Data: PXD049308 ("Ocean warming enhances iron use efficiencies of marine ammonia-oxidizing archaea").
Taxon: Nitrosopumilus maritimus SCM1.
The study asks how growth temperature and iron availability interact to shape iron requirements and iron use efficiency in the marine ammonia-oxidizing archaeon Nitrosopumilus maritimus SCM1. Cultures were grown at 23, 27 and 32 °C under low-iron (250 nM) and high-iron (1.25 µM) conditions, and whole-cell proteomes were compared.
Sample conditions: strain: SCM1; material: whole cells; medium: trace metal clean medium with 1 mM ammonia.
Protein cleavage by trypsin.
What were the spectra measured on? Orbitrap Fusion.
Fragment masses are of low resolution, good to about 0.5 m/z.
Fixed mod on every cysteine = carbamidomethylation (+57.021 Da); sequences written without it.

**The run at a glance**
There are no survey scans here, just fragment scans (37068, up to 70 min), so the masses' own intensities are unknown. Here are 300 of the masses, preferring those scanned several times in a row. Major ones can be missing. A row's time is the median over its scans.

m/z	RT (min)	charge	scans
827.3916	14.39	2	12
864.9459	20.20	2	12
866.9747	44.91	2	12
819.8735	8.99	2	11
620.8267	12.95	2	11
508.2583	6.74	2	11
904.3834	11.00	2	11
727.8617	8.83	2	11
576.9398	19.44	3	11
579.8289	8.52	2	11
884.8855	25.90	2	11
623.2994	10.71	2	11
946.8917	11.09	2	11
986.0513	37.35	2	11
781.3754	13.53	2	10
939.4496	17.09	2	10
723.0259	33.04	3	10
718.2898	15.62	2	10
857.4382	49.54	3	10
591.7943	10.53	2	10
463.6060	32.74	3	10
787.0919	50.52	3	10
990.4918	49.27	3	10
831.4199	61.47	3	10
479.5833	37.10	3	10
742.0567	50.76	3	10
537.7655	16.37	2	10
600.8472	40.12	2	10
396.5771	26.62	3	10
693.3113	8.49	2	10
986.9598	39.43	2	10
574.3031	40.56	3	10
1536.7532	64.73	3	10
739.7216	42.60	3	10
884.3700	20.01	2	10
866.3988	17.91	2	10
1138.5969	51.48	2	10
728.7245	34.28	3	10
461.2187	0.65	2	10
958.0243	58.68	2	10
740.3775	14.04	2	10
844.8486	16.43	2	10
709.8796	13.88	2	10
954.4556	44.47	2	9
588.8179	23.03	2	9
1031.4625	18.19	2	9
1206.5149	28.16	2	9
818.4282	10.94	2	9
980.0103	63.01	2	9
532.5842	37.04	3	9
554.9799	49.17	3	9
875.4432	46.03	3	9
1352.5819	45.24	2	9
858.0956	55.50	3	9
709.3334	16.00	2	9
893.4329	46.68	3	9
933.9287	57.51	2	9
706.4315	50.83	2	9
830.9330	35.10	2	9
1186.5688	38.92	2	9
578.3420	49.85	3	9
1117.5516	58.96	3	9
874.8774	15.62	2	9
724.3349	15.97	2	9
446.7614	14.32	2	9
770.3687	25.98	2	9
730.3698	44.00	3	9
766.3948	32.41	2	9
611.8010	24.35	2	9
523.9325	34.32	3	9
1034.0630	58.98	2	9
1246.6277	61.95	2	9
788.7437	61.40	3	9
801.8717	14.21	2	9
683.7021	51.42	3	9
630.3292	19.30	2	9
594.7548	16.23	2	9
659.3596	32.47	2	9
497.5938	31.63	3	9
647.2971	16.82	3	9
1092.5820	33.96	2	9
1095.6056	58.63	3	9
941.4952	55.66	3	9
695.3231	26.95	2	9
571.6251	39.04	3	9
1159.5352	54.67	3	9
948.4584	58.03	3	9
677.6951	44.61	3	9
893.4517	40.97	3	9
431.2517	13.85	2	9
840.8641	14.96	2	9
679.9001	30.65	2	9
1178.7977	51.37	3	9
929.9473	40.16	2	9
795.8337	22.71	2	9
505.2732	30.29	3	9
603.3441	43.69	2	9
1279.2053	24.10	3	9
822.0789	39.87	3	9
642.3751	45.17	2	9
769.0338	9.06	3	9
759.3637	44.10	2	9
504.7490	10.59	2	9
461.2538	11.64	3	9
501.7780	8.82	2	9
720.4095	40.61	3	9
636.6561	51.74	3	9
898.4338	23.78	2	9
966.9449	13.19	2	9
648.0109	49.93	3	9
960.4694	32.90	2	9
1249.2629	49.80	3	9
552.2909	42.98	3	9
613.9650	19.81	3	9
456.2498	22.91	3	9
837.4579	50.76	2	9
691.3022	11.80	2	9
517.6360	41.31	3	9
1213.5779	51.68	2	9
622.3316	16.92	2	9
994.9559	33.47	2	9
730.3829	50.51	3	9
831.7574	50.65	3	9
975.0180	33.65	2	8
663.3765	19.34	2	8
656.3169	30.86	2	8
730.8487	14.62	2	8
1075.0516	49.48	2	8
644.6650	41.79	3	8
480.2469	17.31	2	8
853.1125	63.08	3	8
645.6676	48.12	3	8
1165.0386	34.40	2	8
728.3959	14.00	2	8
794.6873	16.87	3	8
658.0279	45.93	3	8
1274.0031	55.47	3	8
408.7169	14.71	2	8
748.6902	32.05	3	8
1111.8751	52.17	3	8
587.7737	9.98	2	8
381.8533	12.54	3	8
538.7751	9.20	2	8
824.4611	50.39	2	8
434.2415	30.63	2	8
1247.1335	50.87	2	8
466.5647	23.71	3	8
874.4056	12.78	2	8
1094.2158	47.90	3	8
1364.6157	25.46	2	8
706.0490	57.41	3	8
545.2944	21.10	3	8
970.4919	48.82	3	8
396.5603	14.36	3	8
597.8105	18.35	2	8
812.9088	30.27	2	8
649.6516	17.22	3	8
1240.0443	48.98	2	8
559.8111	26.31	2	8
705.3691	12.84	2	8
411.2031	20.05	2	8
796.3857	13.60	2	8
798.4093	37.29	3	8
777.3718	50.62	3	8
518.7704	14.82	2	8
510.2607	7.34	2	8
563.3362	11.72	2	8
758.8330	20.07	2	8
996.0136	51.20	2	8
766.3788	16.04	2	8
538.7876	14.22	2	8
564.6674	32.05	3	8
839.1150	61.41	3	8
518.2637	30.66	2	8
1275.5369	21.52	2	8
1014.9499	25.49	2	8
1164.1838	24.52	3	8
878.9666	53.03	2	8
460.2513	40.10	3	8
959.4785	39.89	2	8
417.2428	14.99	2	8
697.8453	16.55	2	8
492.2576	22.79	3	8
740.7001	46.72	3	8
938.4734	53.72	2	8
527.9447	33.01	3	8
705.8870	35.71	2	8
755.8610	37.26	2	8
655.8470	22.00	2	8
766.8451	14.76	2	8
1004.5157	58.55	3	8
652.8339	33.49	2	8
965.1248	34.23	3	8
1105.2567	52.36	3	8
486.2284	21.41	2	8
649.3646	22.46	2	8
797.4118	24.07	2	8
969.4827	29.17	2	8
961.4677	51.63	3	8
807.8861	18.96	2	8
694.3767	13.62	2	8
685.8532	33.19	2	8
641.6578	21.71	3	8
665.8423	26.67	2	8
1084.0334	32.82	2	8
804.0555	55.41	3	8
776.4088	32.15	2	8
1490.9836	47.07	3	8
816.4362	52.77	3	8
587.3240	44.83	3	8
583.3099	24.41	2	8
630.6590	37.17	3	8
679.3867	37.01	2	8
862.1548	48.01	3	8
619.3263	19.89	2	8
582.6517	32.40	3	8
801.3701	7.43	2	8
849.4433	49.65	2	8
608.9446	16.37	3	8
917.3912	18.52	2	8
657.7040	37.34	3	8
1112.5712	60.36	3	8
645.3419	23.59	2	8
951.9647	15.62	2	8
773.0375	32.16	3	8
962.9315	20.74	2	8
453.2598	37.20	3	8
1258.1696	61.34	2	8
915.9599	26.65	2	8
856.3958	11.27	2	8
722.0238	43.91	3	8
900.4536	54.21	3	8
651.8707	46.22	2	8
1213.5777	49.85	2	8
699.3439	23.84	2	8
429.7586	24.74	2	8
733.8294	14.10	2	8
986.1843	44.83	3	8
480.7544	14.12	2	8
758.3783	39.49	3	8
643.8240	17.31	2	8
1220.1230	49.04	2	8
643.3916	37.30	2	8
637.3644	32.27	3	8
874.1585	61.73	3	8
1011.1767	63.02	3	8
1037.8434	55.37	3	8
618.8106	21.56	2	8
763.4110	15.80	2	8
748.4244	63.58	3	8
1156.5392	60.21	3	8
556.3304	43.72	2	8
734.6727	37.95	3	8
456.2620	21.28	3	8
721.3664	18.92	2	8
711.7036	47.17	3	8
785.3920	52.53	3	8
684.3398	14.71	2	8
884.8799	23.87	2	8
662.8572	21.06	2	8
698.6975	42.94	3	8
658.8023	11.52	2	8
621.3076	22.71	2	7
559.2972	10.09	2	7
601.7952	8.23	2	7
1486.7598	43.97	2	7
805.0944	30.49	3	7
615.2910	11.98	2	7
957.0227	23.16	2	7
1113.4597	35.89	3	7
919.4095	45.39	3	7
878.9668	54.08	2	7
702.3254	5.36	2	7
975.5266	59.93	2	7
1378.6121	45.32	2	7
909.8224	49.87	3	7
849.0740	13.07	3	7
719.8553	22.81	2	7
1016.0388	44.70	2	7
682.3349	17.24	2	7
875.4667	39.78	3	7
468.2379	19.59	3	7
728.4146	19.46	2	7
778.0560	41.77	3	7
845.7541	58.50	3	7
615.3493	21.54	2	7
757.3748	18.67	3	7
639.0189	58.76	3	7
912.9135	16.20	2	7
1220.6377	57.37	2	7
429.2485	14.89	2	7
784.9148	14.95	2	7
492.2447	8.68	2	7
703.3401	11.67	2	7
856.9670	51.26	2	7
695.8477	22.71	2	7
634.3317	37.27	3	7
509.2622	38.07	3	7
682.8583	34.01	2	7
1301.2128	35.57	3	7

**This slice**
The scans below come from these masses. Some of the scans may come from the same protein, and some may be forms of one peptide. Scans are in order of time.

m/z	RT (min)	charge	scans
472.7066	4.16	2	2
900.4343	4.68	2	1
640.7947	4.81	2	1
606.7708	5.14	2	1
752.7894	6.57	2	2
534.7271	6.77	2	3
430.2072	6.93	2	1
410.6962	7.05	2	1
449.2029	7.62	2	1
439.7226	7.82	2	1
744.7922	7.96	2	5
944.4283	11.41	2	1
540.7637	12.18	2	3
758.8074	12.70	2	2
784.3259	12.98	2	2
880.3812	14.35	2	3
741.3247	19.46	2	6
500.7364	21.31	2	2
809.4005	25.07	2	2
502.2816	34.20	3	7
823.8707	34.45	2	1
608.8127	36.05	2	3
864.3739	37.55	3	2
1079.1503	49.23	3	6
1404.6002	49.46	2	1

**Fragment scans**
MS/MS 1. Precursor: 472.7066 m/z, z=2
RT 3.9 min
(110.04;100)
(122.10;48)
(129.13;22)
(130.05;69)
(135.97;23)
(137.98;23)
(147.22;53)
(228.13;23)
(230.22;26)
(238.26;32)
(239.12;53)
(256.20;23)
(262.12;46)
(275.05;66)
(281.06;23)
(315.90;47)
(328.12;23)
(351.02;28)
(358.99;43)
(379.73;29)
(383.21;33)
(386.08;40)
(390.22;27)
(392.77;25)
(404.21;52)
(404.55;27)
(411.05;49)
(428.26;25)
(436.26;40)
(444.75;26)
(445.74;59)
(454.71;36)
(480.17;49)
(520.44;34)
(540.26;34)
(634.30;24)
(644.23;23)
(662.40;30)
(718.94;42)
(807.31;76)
Identified fragments:
y1-H2O 129.13
imm Y 135.97
y1 147.22
y2 262.12
b2 275.05
y6++ 404.21
y6 807.31
Proposed peptides:
  HHMNYDK | confident
Protein: Periplasmic ligand-binding sensor protein (Nmar_0363, A9A475)

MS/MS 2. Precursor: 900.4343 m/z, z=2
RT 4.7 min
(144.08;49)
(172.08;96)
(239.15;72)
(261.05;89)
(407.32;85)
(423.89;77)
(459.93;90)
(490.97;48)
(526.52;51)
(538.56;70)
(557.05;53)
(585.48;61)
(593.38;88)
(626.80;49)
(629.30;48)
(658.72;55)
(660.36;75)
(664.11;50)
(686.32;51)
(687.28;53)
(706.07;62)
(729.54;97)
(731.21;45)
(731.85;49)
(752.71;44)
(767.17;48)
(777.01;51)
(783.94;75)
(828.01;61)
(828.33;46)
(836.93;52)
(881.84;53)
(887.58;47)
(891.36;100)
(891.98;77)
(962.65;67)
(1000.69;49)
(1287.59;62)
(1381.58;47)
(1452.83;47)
Identified fragments:
y10++ 626.80
b13++ 777.01
precursor-H2O++ 891.36
y8 1000.69
b11 1287.59
y11 1381.58
y12 1452.83
Proposed peptides:
  AYIAEHDKTEEHQTK | probable
Protein: Periplasmic ligand-binding sensor protein (Nmar_0363, A9A475)

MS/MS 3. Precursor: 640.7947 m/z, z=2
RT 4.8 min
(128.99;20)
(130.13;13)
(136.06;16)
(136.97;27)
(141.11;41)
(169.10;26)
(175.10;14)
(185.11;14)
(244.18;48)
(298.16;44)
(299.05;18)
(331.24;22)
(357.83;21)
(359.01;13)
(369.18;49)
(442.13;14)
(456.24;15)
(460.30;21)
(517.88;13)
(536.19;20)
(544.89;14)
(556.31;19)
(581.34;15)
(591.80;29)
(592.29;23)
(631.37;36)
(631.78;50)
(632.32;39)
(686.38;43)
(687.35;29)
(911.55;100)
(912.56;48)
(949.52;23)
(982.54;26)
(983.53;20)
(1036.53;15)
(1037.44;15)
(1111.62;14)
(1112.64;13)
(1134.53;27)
Identified fragments:
y1-H2O 128.99
precursor-H2O++ 631.78
b10 1134.53
Proposed peptides:
  ERAAEMTSEEK | possible
Protein: Periplasmic ligand-binding sensor protein (Nmar_0363, A9A475), if the peptide is right

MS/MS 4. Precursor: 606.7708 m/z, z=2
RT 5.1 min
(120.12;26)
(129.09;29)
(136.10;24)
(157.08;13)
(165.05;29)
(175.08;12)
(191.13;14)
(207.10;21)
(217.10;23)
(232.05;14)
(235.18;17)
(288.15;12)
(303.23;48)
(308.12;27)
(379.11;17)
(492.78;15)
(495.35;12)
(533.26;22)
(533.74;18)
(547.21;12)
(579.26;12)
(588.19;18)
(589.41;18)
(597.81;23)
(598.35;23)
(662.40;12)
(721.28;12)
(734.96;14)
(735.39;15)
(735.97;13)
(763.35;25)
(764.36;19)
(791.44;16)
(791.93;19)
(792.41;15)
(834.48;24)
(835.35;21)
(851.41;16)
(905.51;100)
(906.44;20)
Identified fragments:
y1-H2O 157.08
y1 175.08
y2 303.23
b2 308.12
b3 379.11
b5-H2O or y9++ 533.26
y4 547.21
precursor-H2O++ 597.81
y5 662.40
y6 763.35
y7 834.48
y8 905.51
y8 13C 906.44
Proposed peptides:
  FCAATDEDKR | confident
Protein: Periplasmic ligand-binding sensor protein (Nmar_0363, A9A475)

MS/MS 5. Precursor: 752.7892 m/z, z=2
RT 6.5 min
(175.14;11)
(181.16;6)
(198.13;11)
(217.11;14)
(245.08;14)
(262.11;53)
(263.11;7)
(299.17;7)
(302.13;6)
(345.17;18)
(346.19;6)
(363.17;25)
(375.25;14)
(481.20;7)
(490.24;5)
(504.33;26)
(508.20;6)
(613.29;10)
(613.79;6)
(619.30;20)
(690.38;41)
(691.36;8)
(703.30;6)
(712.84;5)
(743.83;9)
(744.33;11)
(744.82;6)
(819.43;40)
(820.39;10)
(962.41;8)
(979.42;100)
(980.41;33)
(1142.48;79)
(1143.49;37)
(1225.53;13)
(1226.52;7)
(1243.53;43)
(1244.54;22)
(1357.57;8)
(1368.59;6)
Identified fragments:
y1 175.14
b2-NH3 245.08
b2 262.11
b3-H2O 345.17
b3 363.17
y3 375.25
y8-H2O++ 481.20
y8++ 490.24
y4 504.33
b4-H2O 508.20
y10-H2O++ 613.29
y5 619.30
y6 690.38
y6 13C 691.36
precursor-H2O++ 743.83
y7 819.43
y7 13C 820.39
y8-NH3 962.41
y8 979.42
y8 13C 980.41
y9 1142.48
y9 13C 1143.49
y10-H2O 1225.53
y10 1243.53
y10 13C 1244.54
y11 1357.57
Proposed peptides:
  M(+15.99)NTYCEADEAER | confident
Protein: Periplasmic ligand-binding sensor protein (Nmar_0363, A9A475)

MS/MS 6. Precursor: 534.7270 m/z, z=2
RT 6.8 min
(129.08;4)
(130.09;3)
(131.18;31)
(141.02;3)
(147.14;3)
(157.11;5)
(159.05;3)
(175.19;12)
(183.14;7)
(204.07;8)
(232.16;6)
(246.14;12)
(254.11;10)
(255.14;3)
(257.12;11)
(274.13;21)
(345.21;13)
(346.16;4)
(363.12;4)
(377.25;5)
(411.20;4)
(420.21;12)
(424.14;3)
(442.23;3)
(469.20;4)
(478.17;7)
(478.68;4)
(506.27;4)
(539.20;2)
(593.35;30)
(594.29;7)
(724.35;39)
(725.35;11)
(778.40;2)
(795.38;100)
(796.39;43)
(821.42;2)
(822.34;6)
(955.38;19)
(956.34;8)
Identified fragments:
y1-H2O 157.11
y1 175.19
a2 246.14
y4++ 254.11
b2-NH3 257.12
b2 274.13
b3 345.21
y3 377.25
y8-H2O++ 469.20
y8++ 478.17
y4 506.27
y5 593.35
y5 13C 594.29
y6 724.35
y6 13C 725.35
y7-NH3 778.40
y7 795.38
y7 13C 796.39
y8 955.38
y8 13C 956.34
Proposed peptides:
  LCAMSESDR | confident
Protein: Periplasmic ligand-binding sensor protein (Nmar_0363, A9A475)

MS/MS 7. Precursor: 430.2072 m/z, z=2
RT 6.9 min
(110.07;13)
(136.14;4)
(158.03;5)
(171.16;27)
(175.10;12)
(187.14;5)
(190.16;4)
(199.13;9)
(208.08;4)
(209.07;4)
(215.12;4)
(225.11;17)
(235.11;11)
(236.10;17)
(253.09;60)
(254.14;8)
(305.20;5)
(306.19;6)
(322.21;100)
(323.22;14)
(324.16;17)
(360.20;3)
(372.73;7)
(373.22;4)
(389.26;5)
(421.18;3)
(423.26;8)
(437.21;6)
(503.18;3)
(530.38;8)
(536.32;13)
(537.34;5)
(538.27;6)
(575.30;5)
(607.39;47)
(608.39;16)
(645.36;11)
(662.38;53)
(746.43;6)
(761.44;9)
Identified fragments:
imm H 110.07
y1-NH3 158.03
y1 175.10
a2 225.11
b2-H2O 235.11
b2-NH3 236.10
b2 253.09
y2-NH3 305.20
b3-H2O 306.19
y2 322.21
b3 324.16
y6++ 372.73
precursor-H2O++ 421.18
b4 423.26
y3 437.21
y4 536.32
y4 13C 537.34
b5 538.27
y5 607.39
y5 13C 608.39
Proposed peptides:
  DHAVDFR | confident
Protein: Periplasmic ligand-binding sensor protein (Nmar_0363, A9A475)

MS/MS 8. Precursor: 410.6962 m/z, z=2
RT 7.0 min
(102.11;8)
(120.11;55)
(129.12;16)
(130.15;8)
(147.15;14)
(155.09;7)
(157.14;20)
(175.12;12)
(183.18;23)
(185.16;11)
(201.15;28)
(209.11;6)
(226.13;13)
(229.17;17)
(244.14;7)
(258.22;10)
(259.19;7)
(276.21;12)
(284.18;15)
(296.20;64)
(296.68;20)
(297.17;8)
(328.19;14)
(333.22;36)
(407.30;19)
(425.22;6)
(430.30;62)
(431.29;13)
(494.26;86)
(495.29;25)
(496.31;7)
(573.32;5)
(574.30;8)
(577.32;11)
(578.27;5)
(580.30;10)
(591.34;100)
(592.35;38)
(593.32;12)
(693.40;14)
Identified fragments:
a1 102.11
imm F 120.11
y1-H2O 129.12
y1 147.15
b2-H2O 226.13
b2 244.14
y2-H2O 258.22
y2 276.21
y3 333.22
y4 430.30
y4 13C 431.29
y5 577.32
y5 13C 578.27
Proposed peptides:
  ENFPGEK | confident
Protein: Periplasmic ligand-binding sensor protein (Nmar_0363, A9A475)

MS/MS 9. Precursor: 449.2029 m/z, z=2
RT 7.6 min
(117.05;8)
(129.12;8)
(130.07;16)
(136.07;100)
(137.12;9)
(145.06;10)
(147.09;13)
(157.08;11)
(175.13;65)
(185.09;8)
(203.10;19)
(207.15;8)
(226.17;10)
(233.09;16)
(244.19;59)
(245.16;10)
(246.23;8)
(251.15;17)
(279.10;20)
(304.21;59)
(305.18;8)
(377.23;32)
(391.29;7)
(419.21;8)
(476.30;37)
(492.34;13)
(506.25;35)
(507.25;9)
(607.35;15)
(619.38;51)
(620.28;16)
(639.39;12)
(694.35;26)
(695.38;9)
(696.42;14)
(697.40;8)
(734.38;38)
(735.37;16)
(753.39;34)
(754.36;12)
Identified fragments:
y1-H2O 157.08
y1 175.13
a2 251.15
b2 279.10
y2 304.21
y3 419.21
y4 506.25
y4 13C 507.25
y5 619.38
y5 13C 620.28
y6 734.38
y6 13C 735.37
Proposed peptides:
  YDISDER | confident
Protein: Periplasmic ligand-binding sensor protein (Nmar_0363, A9A475)

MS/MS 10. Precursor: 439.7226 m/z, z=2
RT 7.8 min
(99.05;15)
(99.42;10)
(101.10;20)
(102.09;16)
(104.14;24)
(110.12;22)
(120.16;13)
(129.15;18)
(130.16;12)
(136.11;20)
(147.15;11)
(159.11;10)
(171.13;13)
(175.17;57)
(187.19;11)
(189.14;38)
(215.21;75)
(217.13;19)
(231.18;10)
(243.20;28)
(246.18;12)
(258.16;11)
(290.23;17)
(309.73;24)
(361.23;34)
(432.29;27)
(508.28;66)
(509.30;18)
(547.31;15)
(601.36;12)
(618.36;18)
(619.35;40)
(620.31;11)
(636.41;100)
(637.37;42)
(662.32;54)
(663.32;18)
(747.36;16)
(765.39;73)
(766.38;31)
Identified fragments:
imm F 120.16
y1 175.17
a2 215.21
b2 243.20
y2 290.23
y3 361.23
y4 508.28
y4 13C 509.30
y5-H2O 618.36
y5-NH3 619.35
y5-NH3 13C 620.31
y5 636.41
y5 13C 637.37
y6-H2O 747.36
y6 765.39
y6 13C 766.38
Proposed peptides:
  IEQFADR | confident
Protein: Periplasmic ligand-binding sensor protein (Nmar_0363, A9A475)

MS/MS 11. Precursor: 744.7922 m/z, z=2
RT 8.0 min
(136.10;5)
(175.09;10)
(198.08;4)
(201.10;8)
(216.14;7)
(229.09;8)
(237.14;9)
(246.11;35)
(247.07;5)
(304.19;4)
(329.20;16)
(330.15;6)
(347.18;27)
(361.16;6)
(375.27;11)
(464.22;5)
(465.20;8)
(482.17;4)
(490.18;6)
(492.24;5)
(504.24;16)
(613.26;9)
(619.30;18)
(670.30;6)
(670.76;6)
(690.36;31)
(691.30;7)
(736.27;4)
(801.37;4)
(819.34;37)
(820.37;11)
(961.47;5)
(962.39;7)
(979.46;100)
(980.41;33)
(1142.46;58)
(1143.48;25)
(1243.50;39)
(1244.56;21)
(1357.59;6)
Against scan 5, this peptide measures about 15.99 Da lighter. Recurring here: scan 5's y5, y6, y7, y8, y8++, y9, y10 and y11. Moved by the same mass: that scan's b2 to 246.11, b3 to 347.18.
Identified fragments:
imm Y 136.10
y1 175.09
b2-NH3 229.09
b2 246.11
y2 304.19
b3-H2O 329.20
b3 347.18
y3 375.27
a4 482.17
y8++ 490.18
b4-H2O 492.24
y4 504.24
y10-H2O++ 613.26
y5 619.30
b5 670.30
y6 690.36
y6 13C 691.30
y7-H2O 801.37
y7 819.34
y7 13C 820.37
y8-H2O 961.47
y8-NH3 962.39
y8 979.46
y8 13C 980.41
y9 1142.46
y9 13C 1143.48
y10 1243.50
y10 13C 1244.56
y11 1357.59
Proposed peptides:
  MNTYCEADEAER | confident
Protein: Periplasmic ligand-binding sensor protein (Nmar_0363, A9A475)

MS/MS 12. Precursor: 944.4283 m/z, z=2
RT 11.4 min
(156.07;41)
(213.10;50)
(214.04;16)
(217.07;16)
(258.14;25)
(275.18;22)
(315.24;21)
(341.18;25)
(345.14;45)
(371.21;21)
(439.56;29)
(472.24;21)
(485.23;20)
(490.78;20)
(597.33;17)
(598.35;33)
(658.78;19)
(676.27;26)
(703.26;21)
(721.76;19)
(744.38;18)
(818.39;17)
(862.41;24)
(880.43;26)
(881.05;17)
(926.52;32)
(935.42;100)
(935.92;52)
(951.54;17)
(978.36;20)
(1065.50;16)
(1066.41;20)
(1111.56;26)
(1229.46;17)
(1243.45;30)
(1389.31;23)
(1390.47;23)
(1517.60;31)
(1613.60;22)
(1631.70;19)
Identified fragments:
b2 258.14
y2 275.18
b3 371.21
a4 472.24
b5-NH3 597.33
y6-H2O 703.26
precursor-H2O++ 935.42
y8 951.54
y9 1111.56
y12 1517.60
b13 1613.60
Proposed peptides:
  EKLENYCVMSDEDKK | probable
Protein: Periplasmic ligand-binding sensor protein (Nmar_0363, A9A475)

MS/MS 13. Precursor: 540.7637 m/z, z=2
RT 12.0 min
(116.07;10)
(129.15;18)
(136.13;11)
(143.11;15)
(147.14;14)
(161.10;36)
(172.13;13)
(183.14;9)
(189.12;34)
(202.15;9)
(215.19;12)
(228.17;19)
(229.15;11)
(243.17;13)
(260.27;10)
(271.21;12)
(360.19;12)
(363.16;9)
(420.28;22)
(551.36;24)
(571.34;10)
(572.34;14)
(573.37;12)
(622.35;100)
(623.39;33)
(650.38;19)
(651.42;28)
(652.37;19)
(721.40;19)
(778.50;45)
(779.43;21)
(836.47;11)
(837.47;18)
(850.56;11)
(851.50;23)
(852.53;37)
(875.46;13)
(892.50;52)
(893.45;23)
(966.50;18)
Identified fragments:
y1-H2O 129.15
y1 147.14
a2 161.10
b2 189.12
y2-NH3 243.17
y2 260.27
b4 360.19
y3 420.28
y4 551.36
y5 622.35
y5 13C 623.39
y6 721.40
y7 778.50
y7 13C 779.43
y8-NH3 875.46
y8 892.50
y8 13C 893.45
Proposed peptides:
  TSNGVAMCLK | confident
Protein: Periplasmic ligand-binding sensor protein (Nmar_0363, A9A475)

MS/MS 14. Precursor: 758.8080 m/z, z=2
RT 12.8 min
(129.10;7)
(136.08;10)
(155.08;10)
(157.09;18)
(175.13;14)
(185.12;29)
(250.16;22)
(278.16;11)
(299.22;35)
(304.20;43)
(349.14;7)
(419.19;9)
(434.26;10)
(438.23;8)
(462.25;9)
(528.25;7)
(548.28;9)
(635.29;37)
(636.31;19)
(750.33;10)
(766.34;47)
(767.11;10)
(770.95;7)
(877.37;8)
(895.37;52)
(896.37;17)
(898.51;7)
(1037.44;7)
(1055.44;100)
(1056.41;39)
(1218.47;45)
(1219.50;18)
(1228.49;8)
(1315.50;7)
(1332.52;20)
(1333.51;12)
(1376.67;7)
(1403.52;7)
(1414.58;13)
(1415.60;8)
Identified fragments:
imm Y 136.08
y1-H2O or a2 157.09
y1 175.13
b2 185.12
b3 299.22
y2 304.20
y3 419.19
a4 434.26
b4 462.25
y8++ 528.25
y4 548.28
y5 635.29
y5 13C 636.31
y6 766.34
y7-H2O 877.37
y7 895.37
y7 13C 896.37
y8-H2O 1037.44
y8 1055.44
y8 13C 1056.41
y9 1218.47
y9 13C 1219.50
y10-NH3 1315.50
y10 1332.52
y10 13C 1333.51
y11 1403.52
Proposed peptides:
  LANYCEMSEDER | confident
Protein: Periplasmic ligand-binding sensor protein (Nmar_0363, A9A475)

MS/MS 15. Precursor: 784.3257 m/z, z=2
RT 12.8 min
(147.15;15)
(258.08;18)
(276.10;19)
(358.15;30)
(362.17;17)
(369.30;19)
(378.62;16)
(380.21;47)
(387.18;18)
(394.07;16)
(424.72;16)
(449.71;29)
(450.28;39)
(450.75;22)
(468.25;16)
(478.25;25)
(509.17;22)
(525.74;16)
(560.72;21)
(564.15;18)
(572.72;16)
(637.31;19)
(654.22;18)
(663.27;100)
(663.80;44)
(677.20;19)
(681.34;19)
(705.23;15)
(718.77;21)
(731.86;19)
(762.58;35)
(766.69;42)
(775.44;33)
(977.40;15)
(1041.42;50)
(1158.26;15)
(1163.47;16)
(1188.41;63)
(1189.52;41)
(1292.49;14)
Identified fragments:
y1 147.15
y2-H2O 258.08
y2 276.10
b3-H2O 362.17
b3 380.21
y3-H2O 387.18
b4-H2O 509.17
y10++ 663.27
precursor-H2O++ 775.44
y8 1041.42
b9 1163.47
y9 1188.41
y9 13C 1189.52
b10 1292.49
Proposed peptides:
  LEHFCEMTDEEK | confident
Protein: Periplasmic ligand-binding sensor protein (Nmar_0363, A9A475)

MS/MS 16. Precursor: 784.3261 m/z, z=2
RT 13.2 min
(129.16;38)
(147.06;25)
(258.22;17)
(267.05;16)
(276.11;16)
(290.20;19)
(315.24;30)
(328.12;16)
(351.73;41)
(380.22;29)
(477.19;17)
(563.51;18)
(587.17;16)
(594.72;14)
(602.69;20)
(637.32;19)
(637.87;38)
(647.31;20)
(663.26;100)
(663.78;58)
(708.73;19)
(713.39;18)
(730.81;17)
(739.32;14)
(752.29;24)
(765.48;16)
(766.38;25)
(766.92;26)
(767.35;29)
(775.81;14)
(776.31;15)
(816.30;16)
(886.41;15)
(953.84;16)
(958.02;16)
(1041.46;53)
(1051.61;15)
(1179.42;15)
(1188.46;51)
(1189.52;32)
The same precursor as scan 15 and at about the same time. Recurring here: scan 15's b3, y1, y2, y8, y9 and y10++.
Identified fragments:
y1-H2O 129.16
y1 147.06
y2-H2O 258.22
y2 276.11
b3 380.22
y9++ 594.72
y10++ 663.26
y6 752.29
b6 816.30
y8 1041.46
y9 1188.46
y9 13C 1189.52
Proposed peptides:
  LEHFCEMTDEEK | confident
Protein: Periplasmic ligand-binding sensor protein (Nmar_0363, A9A475)

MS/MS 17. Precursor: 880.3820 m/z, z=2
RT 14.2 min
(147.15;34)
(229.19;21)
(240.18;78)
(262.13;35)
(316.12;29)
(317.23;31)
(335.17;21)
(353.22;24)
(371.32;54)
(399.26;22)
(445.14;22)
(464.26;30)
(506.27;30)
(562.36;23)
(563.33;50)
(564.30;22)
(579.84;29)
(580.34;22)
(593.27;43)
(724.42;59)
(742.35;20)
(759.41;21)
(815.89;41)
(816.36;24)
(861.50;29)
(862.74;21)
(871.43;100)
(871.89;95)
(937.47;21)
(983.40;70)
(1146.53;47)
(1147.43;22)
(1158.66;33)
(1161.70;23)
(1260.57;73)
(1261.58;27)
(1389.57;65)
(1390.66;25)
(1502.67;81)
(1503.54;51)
Compared with scan 12, this peptide measures about 128.09 Da lighter. Shared peaks include scan 12's b3. Moved by the same mass: that scan's y2 to 147.15 (y1 here), y9 to 983.40 (y8 here), y12 to 1389.57 (y11 here).
Identified fragments:
y1 147.15
b2-H2O 240.18
y2 262.13
b3-H2O 353.22
b3 371.32
y4 506.27
y5 593.27
y6 724.42
b6-H2O 759.41
y13++ 815.89
precursor-H2O++ 871.43
b7 937.47
y8 983.40
y9 1146.53
y9 13C 1147.43
y10 1260.57
y10 13C 1261.58
y11 1389.57
y11 13C 1390.66
y12 1502.67
y12 13C 1503.54
Proposed peptides:
  EKLENYCVMSDEDK | confident
Protein: Periplasmic ligand-binding sensor protein (Nmar_0363, A9A475)

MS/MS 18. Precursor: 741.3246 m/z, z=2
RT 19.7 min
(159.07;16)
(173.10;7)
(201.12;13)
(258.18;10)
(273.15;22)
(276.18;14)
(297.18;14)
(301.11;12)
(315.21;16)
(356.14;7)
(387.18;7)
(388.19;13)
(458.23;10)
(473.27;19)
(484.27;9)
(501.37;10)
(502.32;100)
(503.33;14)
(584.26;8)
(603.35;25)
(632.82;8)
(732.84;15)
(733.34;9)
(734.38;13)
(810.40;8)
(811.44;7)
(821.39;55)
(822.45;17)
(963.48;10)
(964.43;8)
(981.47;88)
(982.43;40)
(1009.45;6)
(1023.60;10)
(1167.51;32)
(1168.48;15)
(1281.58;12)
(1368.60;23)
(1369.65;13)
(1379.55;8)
Identified fragments:
imm W 159.07
a2 173.10
b2 201.12
y2-H2O 258.18
y2 276.18
b3-H2O 297.18
b3 315.21
y3-H2O 387.18
y3-NH3 388.19
a4 473.27
b4-NH3 or y4-H2O 484.27
b4 501.37
y4 502.32
y4 13C 503.33
y9++ 584.26
y5 603.35
y6 734.38
y7 821.39
y7 13C 822.45
y8-H2O or b8-NH3 963.48
y8 981.47
y8 13C 982.43
y9 1167.51
y9 13C 1168.48
y10 1281.58
y11 1368.60
y11 13C 1369.65
Proposed peptides:
  ISNWCSMTPEEK | confident
Protein: Periplasmic ligand-binding sensor protein (Nmar_0363, A9A475)

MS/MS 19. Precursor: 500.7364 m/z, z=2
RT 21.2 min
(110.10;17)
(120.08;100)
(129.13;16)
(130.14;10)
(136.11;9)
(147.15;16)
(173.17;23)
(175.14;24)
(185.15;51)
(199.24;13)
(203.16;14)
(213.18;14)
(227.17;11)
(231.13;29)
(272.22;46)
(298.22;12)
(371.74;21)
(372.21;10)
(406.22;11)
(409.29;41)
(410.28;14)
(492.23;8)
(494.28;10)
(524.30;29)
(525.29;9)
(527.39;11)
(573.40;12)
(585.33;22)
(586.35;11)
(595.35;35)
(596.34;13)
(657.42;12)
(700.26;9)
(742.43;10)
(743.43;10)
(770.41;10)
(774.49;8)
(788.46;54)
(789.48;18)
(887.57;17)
Identified fragments:
imm H 110.10
imm F 120.08
y1 175.14
a2 231.13
y2 272.22
y5++ 298.22
y6++ 371.74
b3 406.22
y3 409.29
y3 13C 410.28
y4 524.30
y4 13C 525.29
y5 595.35
y5 13C 596.34
y6 742.43
Proposed peptides:
  (-17.03)-QFFADHPR | confident
Protein: Periplasmic ligand-binding sensor protein (Nmar_0363, A9A475)

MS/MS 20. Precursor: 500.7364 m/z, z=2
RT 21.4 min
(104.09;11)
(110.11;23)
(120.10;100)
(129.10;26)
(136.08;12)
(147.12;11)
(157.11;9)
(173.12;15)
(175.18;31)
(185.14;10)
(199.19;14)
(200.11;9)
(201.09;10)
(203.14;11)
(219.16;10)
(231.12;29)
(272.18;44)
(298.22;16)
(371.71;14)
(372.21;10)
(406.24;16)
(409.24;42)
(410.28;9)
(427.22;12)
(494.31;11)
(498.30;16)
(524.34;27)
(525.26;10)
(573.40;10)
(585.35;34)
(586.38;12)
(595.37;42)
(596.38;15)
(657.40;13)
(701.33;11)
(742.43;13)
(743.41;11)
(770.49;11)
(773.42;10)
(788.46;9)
Same precursor as scan 19 and at about the same time. Recurring here: scan 19's y1, y2, y3, y4, y5, y5++, y6 and y6++.
Identified fragments:
imm H 110.11
imm F 120.10
y1-H2O 157.11
y1 175.18
a2 231.12
y2 272.18
y5++ 298.22
y6++ 371.71
b3 406.24
y3 409.24
y3 13C 410.28
y4 524.34
y4 13C 525.26
y5 595.37
y5 13C 596.38
a6 701.33
y6 742.43
Proposed peptides:
  (-17.03)-QFFADHPR | confident
Protein: Periplasmic ligand-binding sensor protein (Nmar_0363, A9A475)

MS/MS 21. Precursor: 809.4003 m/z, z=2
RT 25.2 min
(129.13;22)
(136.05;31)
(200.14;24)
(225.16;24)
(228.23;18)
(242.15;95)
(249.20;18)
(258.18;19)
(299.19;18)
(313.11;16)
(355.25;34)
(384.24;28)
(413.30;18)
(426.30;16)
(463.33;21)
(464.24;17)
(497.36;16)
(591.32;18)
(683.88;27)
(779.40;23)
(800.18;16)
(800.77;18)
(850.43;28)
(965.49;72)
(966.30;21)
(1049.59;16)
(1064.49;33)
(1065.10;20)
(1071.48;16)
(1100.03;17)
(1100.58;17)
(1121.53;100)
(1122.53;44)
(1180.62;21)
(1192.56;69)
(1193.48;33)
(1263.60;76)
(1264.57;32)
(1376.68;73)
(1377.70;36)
Identified fragments:
b2-NH3 225.16
b2 242.15
b3 355.25
b4 426.30
y3 464.24
b5 497.36
y6 779.40
precursor-H2O++ 800.18
y7 850.43
y8 965.49
y8 13C 966.30
y9 1064.49
y10 1121.53
y10 13C 1122.53
y11 1192.56
y11 13C 1193.48
y12 1263.60
y12 13C 1264.57
y13 1376.68
y13 13C 1377.70
Proposed peptides:
  IQIAAGVDASEVECR | confident
Protein: Periplasmic ligand-binding sensor protein (Nmar_0363, A9A475)

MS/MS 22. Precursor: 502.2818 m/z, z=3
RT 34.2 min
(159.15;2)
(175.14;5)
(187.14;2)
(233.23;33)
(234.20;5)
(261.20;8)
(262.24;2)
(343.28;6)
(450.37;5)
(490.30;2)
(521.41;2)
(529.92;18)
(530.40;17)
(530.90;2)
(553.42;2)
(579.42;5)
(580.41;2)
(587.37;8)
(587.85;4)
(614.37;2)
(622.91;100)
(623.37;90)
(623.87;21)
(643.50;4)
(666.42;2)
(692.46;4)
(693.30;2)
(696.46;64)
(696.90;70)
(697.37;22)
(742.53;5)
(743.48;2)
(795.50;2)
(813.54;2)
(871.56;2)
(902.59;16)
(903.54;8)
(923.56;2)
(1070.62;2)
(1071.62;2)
Identified fragments:
y1 175.14
a2 233.23
b2 261.20
y3 450.37
y8++ 529.92
y4 579.42
y4 13C 580.41
y9++ 587.37
y10++ 622.91
y5 692.46
y5 13C 693.30
y11++ 696.46
b7 813.54
y7 902.59
y7 13C 903.54
Proposed peptides:
  LFADRPILEQFR | confident
Protein: Periplasmic ligand-binding sensor protein (Nmar_0363, A9A475)

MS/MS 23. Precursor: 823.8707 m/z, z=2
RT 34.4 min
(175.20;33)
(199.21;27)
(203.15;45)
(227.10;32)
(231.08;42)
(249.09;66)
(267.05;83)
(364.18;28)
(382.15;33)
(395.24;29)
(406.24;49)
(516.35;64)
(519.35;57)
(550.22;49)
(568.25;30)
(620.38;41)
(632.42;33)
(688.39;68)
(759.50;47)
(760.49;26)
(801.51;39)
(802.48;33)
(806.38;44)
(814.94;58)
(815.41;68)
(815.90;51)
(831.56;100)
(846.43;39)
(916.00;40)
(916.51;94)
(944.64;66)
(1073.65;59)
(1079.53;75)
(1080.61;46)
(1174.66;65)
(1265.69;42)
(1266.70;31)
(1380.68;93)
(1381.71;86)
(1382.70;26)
Identified fragments:
y1 175.20
b2-H2O 249.09
b2 267.05
b3-H2O 364.18
b3 382.15
y4 516.35
b5-H2O 550.22
b5 568.25
y6 688.39
y13++ 759.50
y7 801.51
precursor-H2O++ 814.94
b7 846.43
y8 916.51
y9 1079.53
y9 13C 1080.61
y11 1265.69
y11 13C 1266.70
y12 1380.68
y12 13C 1381.71
Proposed peptides:
  EHDGEYDLGDLLDR | confident
Protein: Periplasmic ligand-binding sensor protein (Nmar_0363, A9A475)

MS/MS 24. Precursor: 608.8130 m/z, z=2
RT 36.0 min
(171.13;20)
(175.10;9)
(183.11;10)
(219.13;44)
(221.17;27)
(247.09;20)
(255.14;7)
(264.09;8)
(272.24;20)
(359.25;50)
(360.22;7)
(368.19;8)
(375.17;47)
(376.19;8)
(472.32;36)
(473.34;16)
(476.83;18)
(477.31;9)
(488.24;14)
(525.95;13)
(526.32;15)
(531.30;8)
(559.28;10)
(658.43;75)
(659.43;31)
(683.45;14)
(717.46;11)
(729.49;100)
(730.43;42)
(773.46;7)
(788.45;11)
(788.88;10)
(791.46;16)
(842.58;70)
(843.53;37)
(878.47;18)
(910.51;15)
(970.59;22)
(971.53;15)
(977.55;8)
Identified fragments:
y1 175.10
a2 219.13
b2 247.09
y2-NH3 255.14
y2 272.24
y3 359.25
y3 13C 360.22
b3 375.17
b3 13C 376.19
y4 472.32
y8-H2O++ 476.83
b4 488.24
a5 531.30
b5 559.28
y5 658.43
y5 13C 659.43
y6 729.49
y6 13C 730.43
y7 842.58
y7 13C 843.53
y8 970.59
y8 13C 971.53
Proposed peptides:
  DMQLAWISPR | confident
Protein: Periplasmic ligand-binding sensor protein (Nmar_0363, A9A475)

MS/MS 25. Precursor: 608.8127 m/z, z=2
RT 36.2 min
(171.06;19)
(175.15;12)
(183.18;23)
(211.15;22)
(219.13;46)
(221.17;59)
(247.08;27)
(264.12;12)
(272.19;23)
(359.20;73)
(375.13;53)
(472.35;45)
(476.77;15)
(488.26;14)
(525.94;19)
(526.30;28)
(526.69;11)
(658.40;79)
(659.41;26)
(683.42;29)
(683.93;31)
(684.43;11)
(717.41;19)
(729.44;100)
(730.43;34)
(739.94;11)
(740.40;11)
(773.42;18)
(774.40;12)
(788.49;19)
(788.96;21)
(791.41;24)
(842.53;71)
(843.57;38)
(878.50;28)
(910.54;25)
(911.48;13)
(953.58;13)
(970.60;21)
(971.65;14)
Same precursor as scan 24 and at about the same time. Recurring here: that scan's y1, y2, y3, y4, y5, y6, y7 and y8.
Identified fragments:
y1 175.15
a2 219.13
b2 247.08
y2 272.19
y3 359.20
b3 375.13
y4 472.35
b4 488.26
y5 658.40
y5 13C 659.41
a6 717.41
y6 729.44
y6 13C 730.43
y7 842.53
y7 13C 843.57
y8-NH3 953.58
y8 970.60
y8 13C 971.65
Proposed peptides:
  DMQLAWISPR | confident
Protein: Periplasmic ligand-binding sensor protein (Nmar_0363, A9A475)

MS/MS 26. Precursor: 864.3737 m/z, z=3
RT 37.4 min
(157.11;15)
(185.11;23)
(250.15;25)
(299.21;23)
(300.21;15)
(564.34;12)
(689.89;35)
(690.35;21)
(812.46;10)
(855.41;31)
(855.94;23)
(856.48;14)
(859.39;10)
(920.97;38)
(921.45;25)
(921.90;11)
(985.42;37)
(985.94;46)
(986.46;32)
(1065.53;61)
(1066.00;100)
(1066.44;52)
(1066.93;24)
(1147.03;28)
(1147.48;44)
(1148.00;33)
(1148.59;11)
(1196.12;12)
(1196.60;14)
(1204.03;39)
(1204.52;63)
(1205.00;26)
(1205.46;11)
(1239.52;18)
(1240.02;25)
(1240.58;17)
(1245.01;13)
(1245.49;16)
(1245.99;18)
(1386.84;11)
Relative to scan 14, the neutral mass is about 1074.50 Da heavier. The peaks in common include that scan's b2 and b3. Shifted by that mass, divided by the ion's charge: that scan's y8++ to 1065.53 (y17++ here).
Identified fragments:
a2 or y1-H2O 157.11
b2 185.11
b3 299.21
y4 564.34
y11++ 689.89
y14++ 855.41
y15++ 920.97
y16++ 985.42
y17++ 1065.53
y18++ 1147.03
y19++ 1204.03
y20++ 1239.52
Proposed peptides:
  LANYCEMSEDERDDAIDEFIR | probable
Protein: Periplasmic ligand-binding sensor protein (Nmar_0363, A9A475)

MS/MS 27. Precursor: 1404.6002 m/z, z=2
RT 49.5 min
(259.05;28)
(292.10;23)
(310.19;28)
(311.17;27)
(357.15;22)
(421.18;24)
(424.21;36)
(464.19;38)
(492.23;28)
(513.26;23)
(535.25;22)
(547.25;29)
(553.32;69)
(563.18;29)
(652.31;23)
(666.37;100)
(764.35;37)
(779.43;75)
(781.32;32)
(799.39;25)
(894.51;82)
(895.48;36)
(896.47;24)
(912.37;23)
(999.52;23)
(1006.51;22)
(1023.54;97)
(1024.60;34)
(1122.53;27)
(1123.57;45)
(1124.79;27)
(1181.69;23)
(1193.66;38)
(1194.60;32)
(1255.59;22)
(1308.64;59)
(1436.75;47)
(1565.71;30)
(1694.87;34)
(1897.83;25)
Identified fragments:
y2-H2O 292.10
y2 310.19
y3 424.21
a4 464.19
b4 492.23
y4-H2O 535.25
y4 553.32
b5 652.31
y5 666.37
b6-NH3 764.35
y6 779.43
b6 781.32
y7 894.51
y7 13C 895.48
b7 912.37
b8 999.52
y8-NH3 1006.51
y8 1023.54
y8 13C 1024.60
y9 1122.53
y10 1193.66
y10 13C 1194.60
y11 1308.64
y12 1436.75
y13 1565.71
y14 1694.87
b16-NH3 1897.83
Proposed peptides:
  LTNYCEMSDEEQDAVEDLLENYK | confident
Protein: Periplasmic ligand-binding sensor protein (Nmar_0363, A9A475)

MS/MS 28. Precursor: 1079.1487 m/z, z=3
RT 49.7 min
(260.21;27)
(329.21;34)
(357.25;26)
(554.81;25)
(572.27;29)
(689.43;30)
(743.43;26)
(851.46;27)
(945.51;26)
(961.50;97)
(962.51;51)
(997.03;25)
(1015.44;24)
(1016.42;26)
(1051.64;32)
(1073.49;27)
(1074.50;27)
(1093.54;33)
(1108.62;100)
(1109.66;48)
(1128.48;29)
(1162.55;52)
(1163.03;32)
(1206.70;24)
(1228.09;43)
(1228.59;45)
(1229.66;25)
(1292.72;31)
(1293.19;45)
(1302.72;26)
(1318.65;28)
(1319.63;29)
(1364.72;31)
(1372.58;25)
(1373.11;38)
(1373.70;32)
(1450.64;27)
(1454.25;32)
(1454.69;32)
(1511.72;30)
Against scan 27, the neutral mass is about 427.24 Da heavier. Moved by the same mass: scan 27's y3 to 851.46 (y7 here), y5 to 1093.54 (y9 here), y6 to 1206.70 (y10 here), y8 to 1450.64 (y12 here).
Identified fragments:
y2 260.21
b3 329.21
y7 851.46
y17++ 997.03
b17++ 1015.44
precursor-H2O+++ 1073.49
y9 1093.54
b19++ 1128.48
y20++ 1162.55
y10 1206.70
y21++ 1228.09
y22++ 1292.72
b11 or y23++ 1372.58
y12 1450.64
y24++ 1454.25
Proposed peptides:
  LTNYCEMSDEEQDAVEDLLENYKGEIK | probable
Protein: Periplasmic ligand-binding sensor protein (Nmar_0363, A9A475)

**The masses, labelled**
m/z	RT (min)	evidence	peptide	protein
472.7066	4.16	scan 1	HHMNYDK	Periplasmic ligand-binding sensor protein (A9A475)
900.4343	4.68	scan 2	AYIAEHDKTEEHQTK	Periplasmic ligand-binding sensor protein (A9A475)
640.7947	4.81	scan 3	ERAAEMTSEEK (uncertain)	Periplasmic ligand-binding sensor protein (A9A475), if the peptide is right
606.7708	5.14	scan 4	FCAATDEDKR	Periplasmic ligand-binding sensor protein (A9A475)
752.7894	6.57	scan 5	M(+15.99)NTYCEADEAER	Periplasmic ligand-binding sensor protein (A9A475)
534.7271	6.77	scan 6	LCAMSESDR	Periplasmic ligand-binding sensor protein (A9A475)
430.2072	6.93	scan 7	DHAVDFR	Periplasmic ligand-binding sensor protein (A9A475)
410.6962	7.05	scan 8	ENFPGEK	Periplasmic ligand-binding sensor protein (A9A475)
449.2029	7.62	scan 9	YDISDER	Periplasmic ligand-binding sensor protein (A9A475)
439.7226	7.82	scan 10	IEQFADR	Periplasmic ligand-binding sensor protein (A9A475)
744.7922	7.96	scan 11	MNTYCEADEAER	Periplasmic ligand-binding sensor protein (A9A475)
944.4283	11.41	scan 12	EKLENYCVMSDEDKK	Periplasmic ligand-binding sensor protein (A9A475)
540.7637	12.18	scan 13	TSNGVAMCLK	Periplasmic ligand-binding sensor protein (A9A475)
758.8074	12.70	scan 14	LANYCEMSEDER	Periplasmic ligand-binding sensor protein (A9A475)
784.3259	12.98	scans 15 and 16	LEHFCEMTDEEK	Periplasmic ligand-binding sensor protein (A9A475)
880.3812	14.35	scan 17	EKLENYCVMSDEDK	Periplasmic ligand-binding sensor protein (A9A475)
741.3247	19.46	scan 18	ISNWCSMTPEEK	Periplasmic ligand-binding sensor protein (A9A475)
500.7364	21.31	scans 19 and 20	(-17.03)-QFFADHPR	Periplasmic ligand-binding sensor protein (A9A475)
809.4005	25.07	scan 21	IQIAAGVDASEVECR	Periplasmic ligand-binding sensor protein (A9A475)
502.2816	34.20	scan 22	LFADRPILEQFR	Periplasmic ligand-binding sensor protein (A9A475)
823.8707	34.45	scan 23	EHDGEYDLGDLLDR	Periplasmic ligand-binding sensor protein (A9A475)
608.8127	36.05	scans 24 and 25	DMQLAWISPR	Periplasmic ligand-binding sensor protein (A9A475)
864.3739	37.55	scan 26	LANYCEMSEDERDDAIDEFIR	Periplasmic ligand-binding sensor protein (A9A475)
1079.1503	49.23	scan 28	LTNYCEMSDEEQDAVEDLLENYKGEIK	Periplasmic ligand-binding sensor protein (A9A475)
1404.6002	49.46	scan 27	LTNYCEMSDEEQDAVEDLLENYK	Periplasmic ligand-binding sensor protein (A9A475)

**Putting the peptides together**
- Scans 1, 2, 4, 5, 6, 7, 8, 9, 10, 11, 12, 13, 14, 15, 16, 17, 18, 19, 20, 21, 22, 23, 24, 25, 26, 27 and 28: 23 peptides of Periplasmic ligand-binding sensor protein (Nmar_0363, A9A475). These scans cover residues 95-106, 108-174, 176-187, 190-216, 229-277, 301-316, 329-340, 379-385, 469-493 and 502-511 of its 528 residues. Scan 3 may belong here too.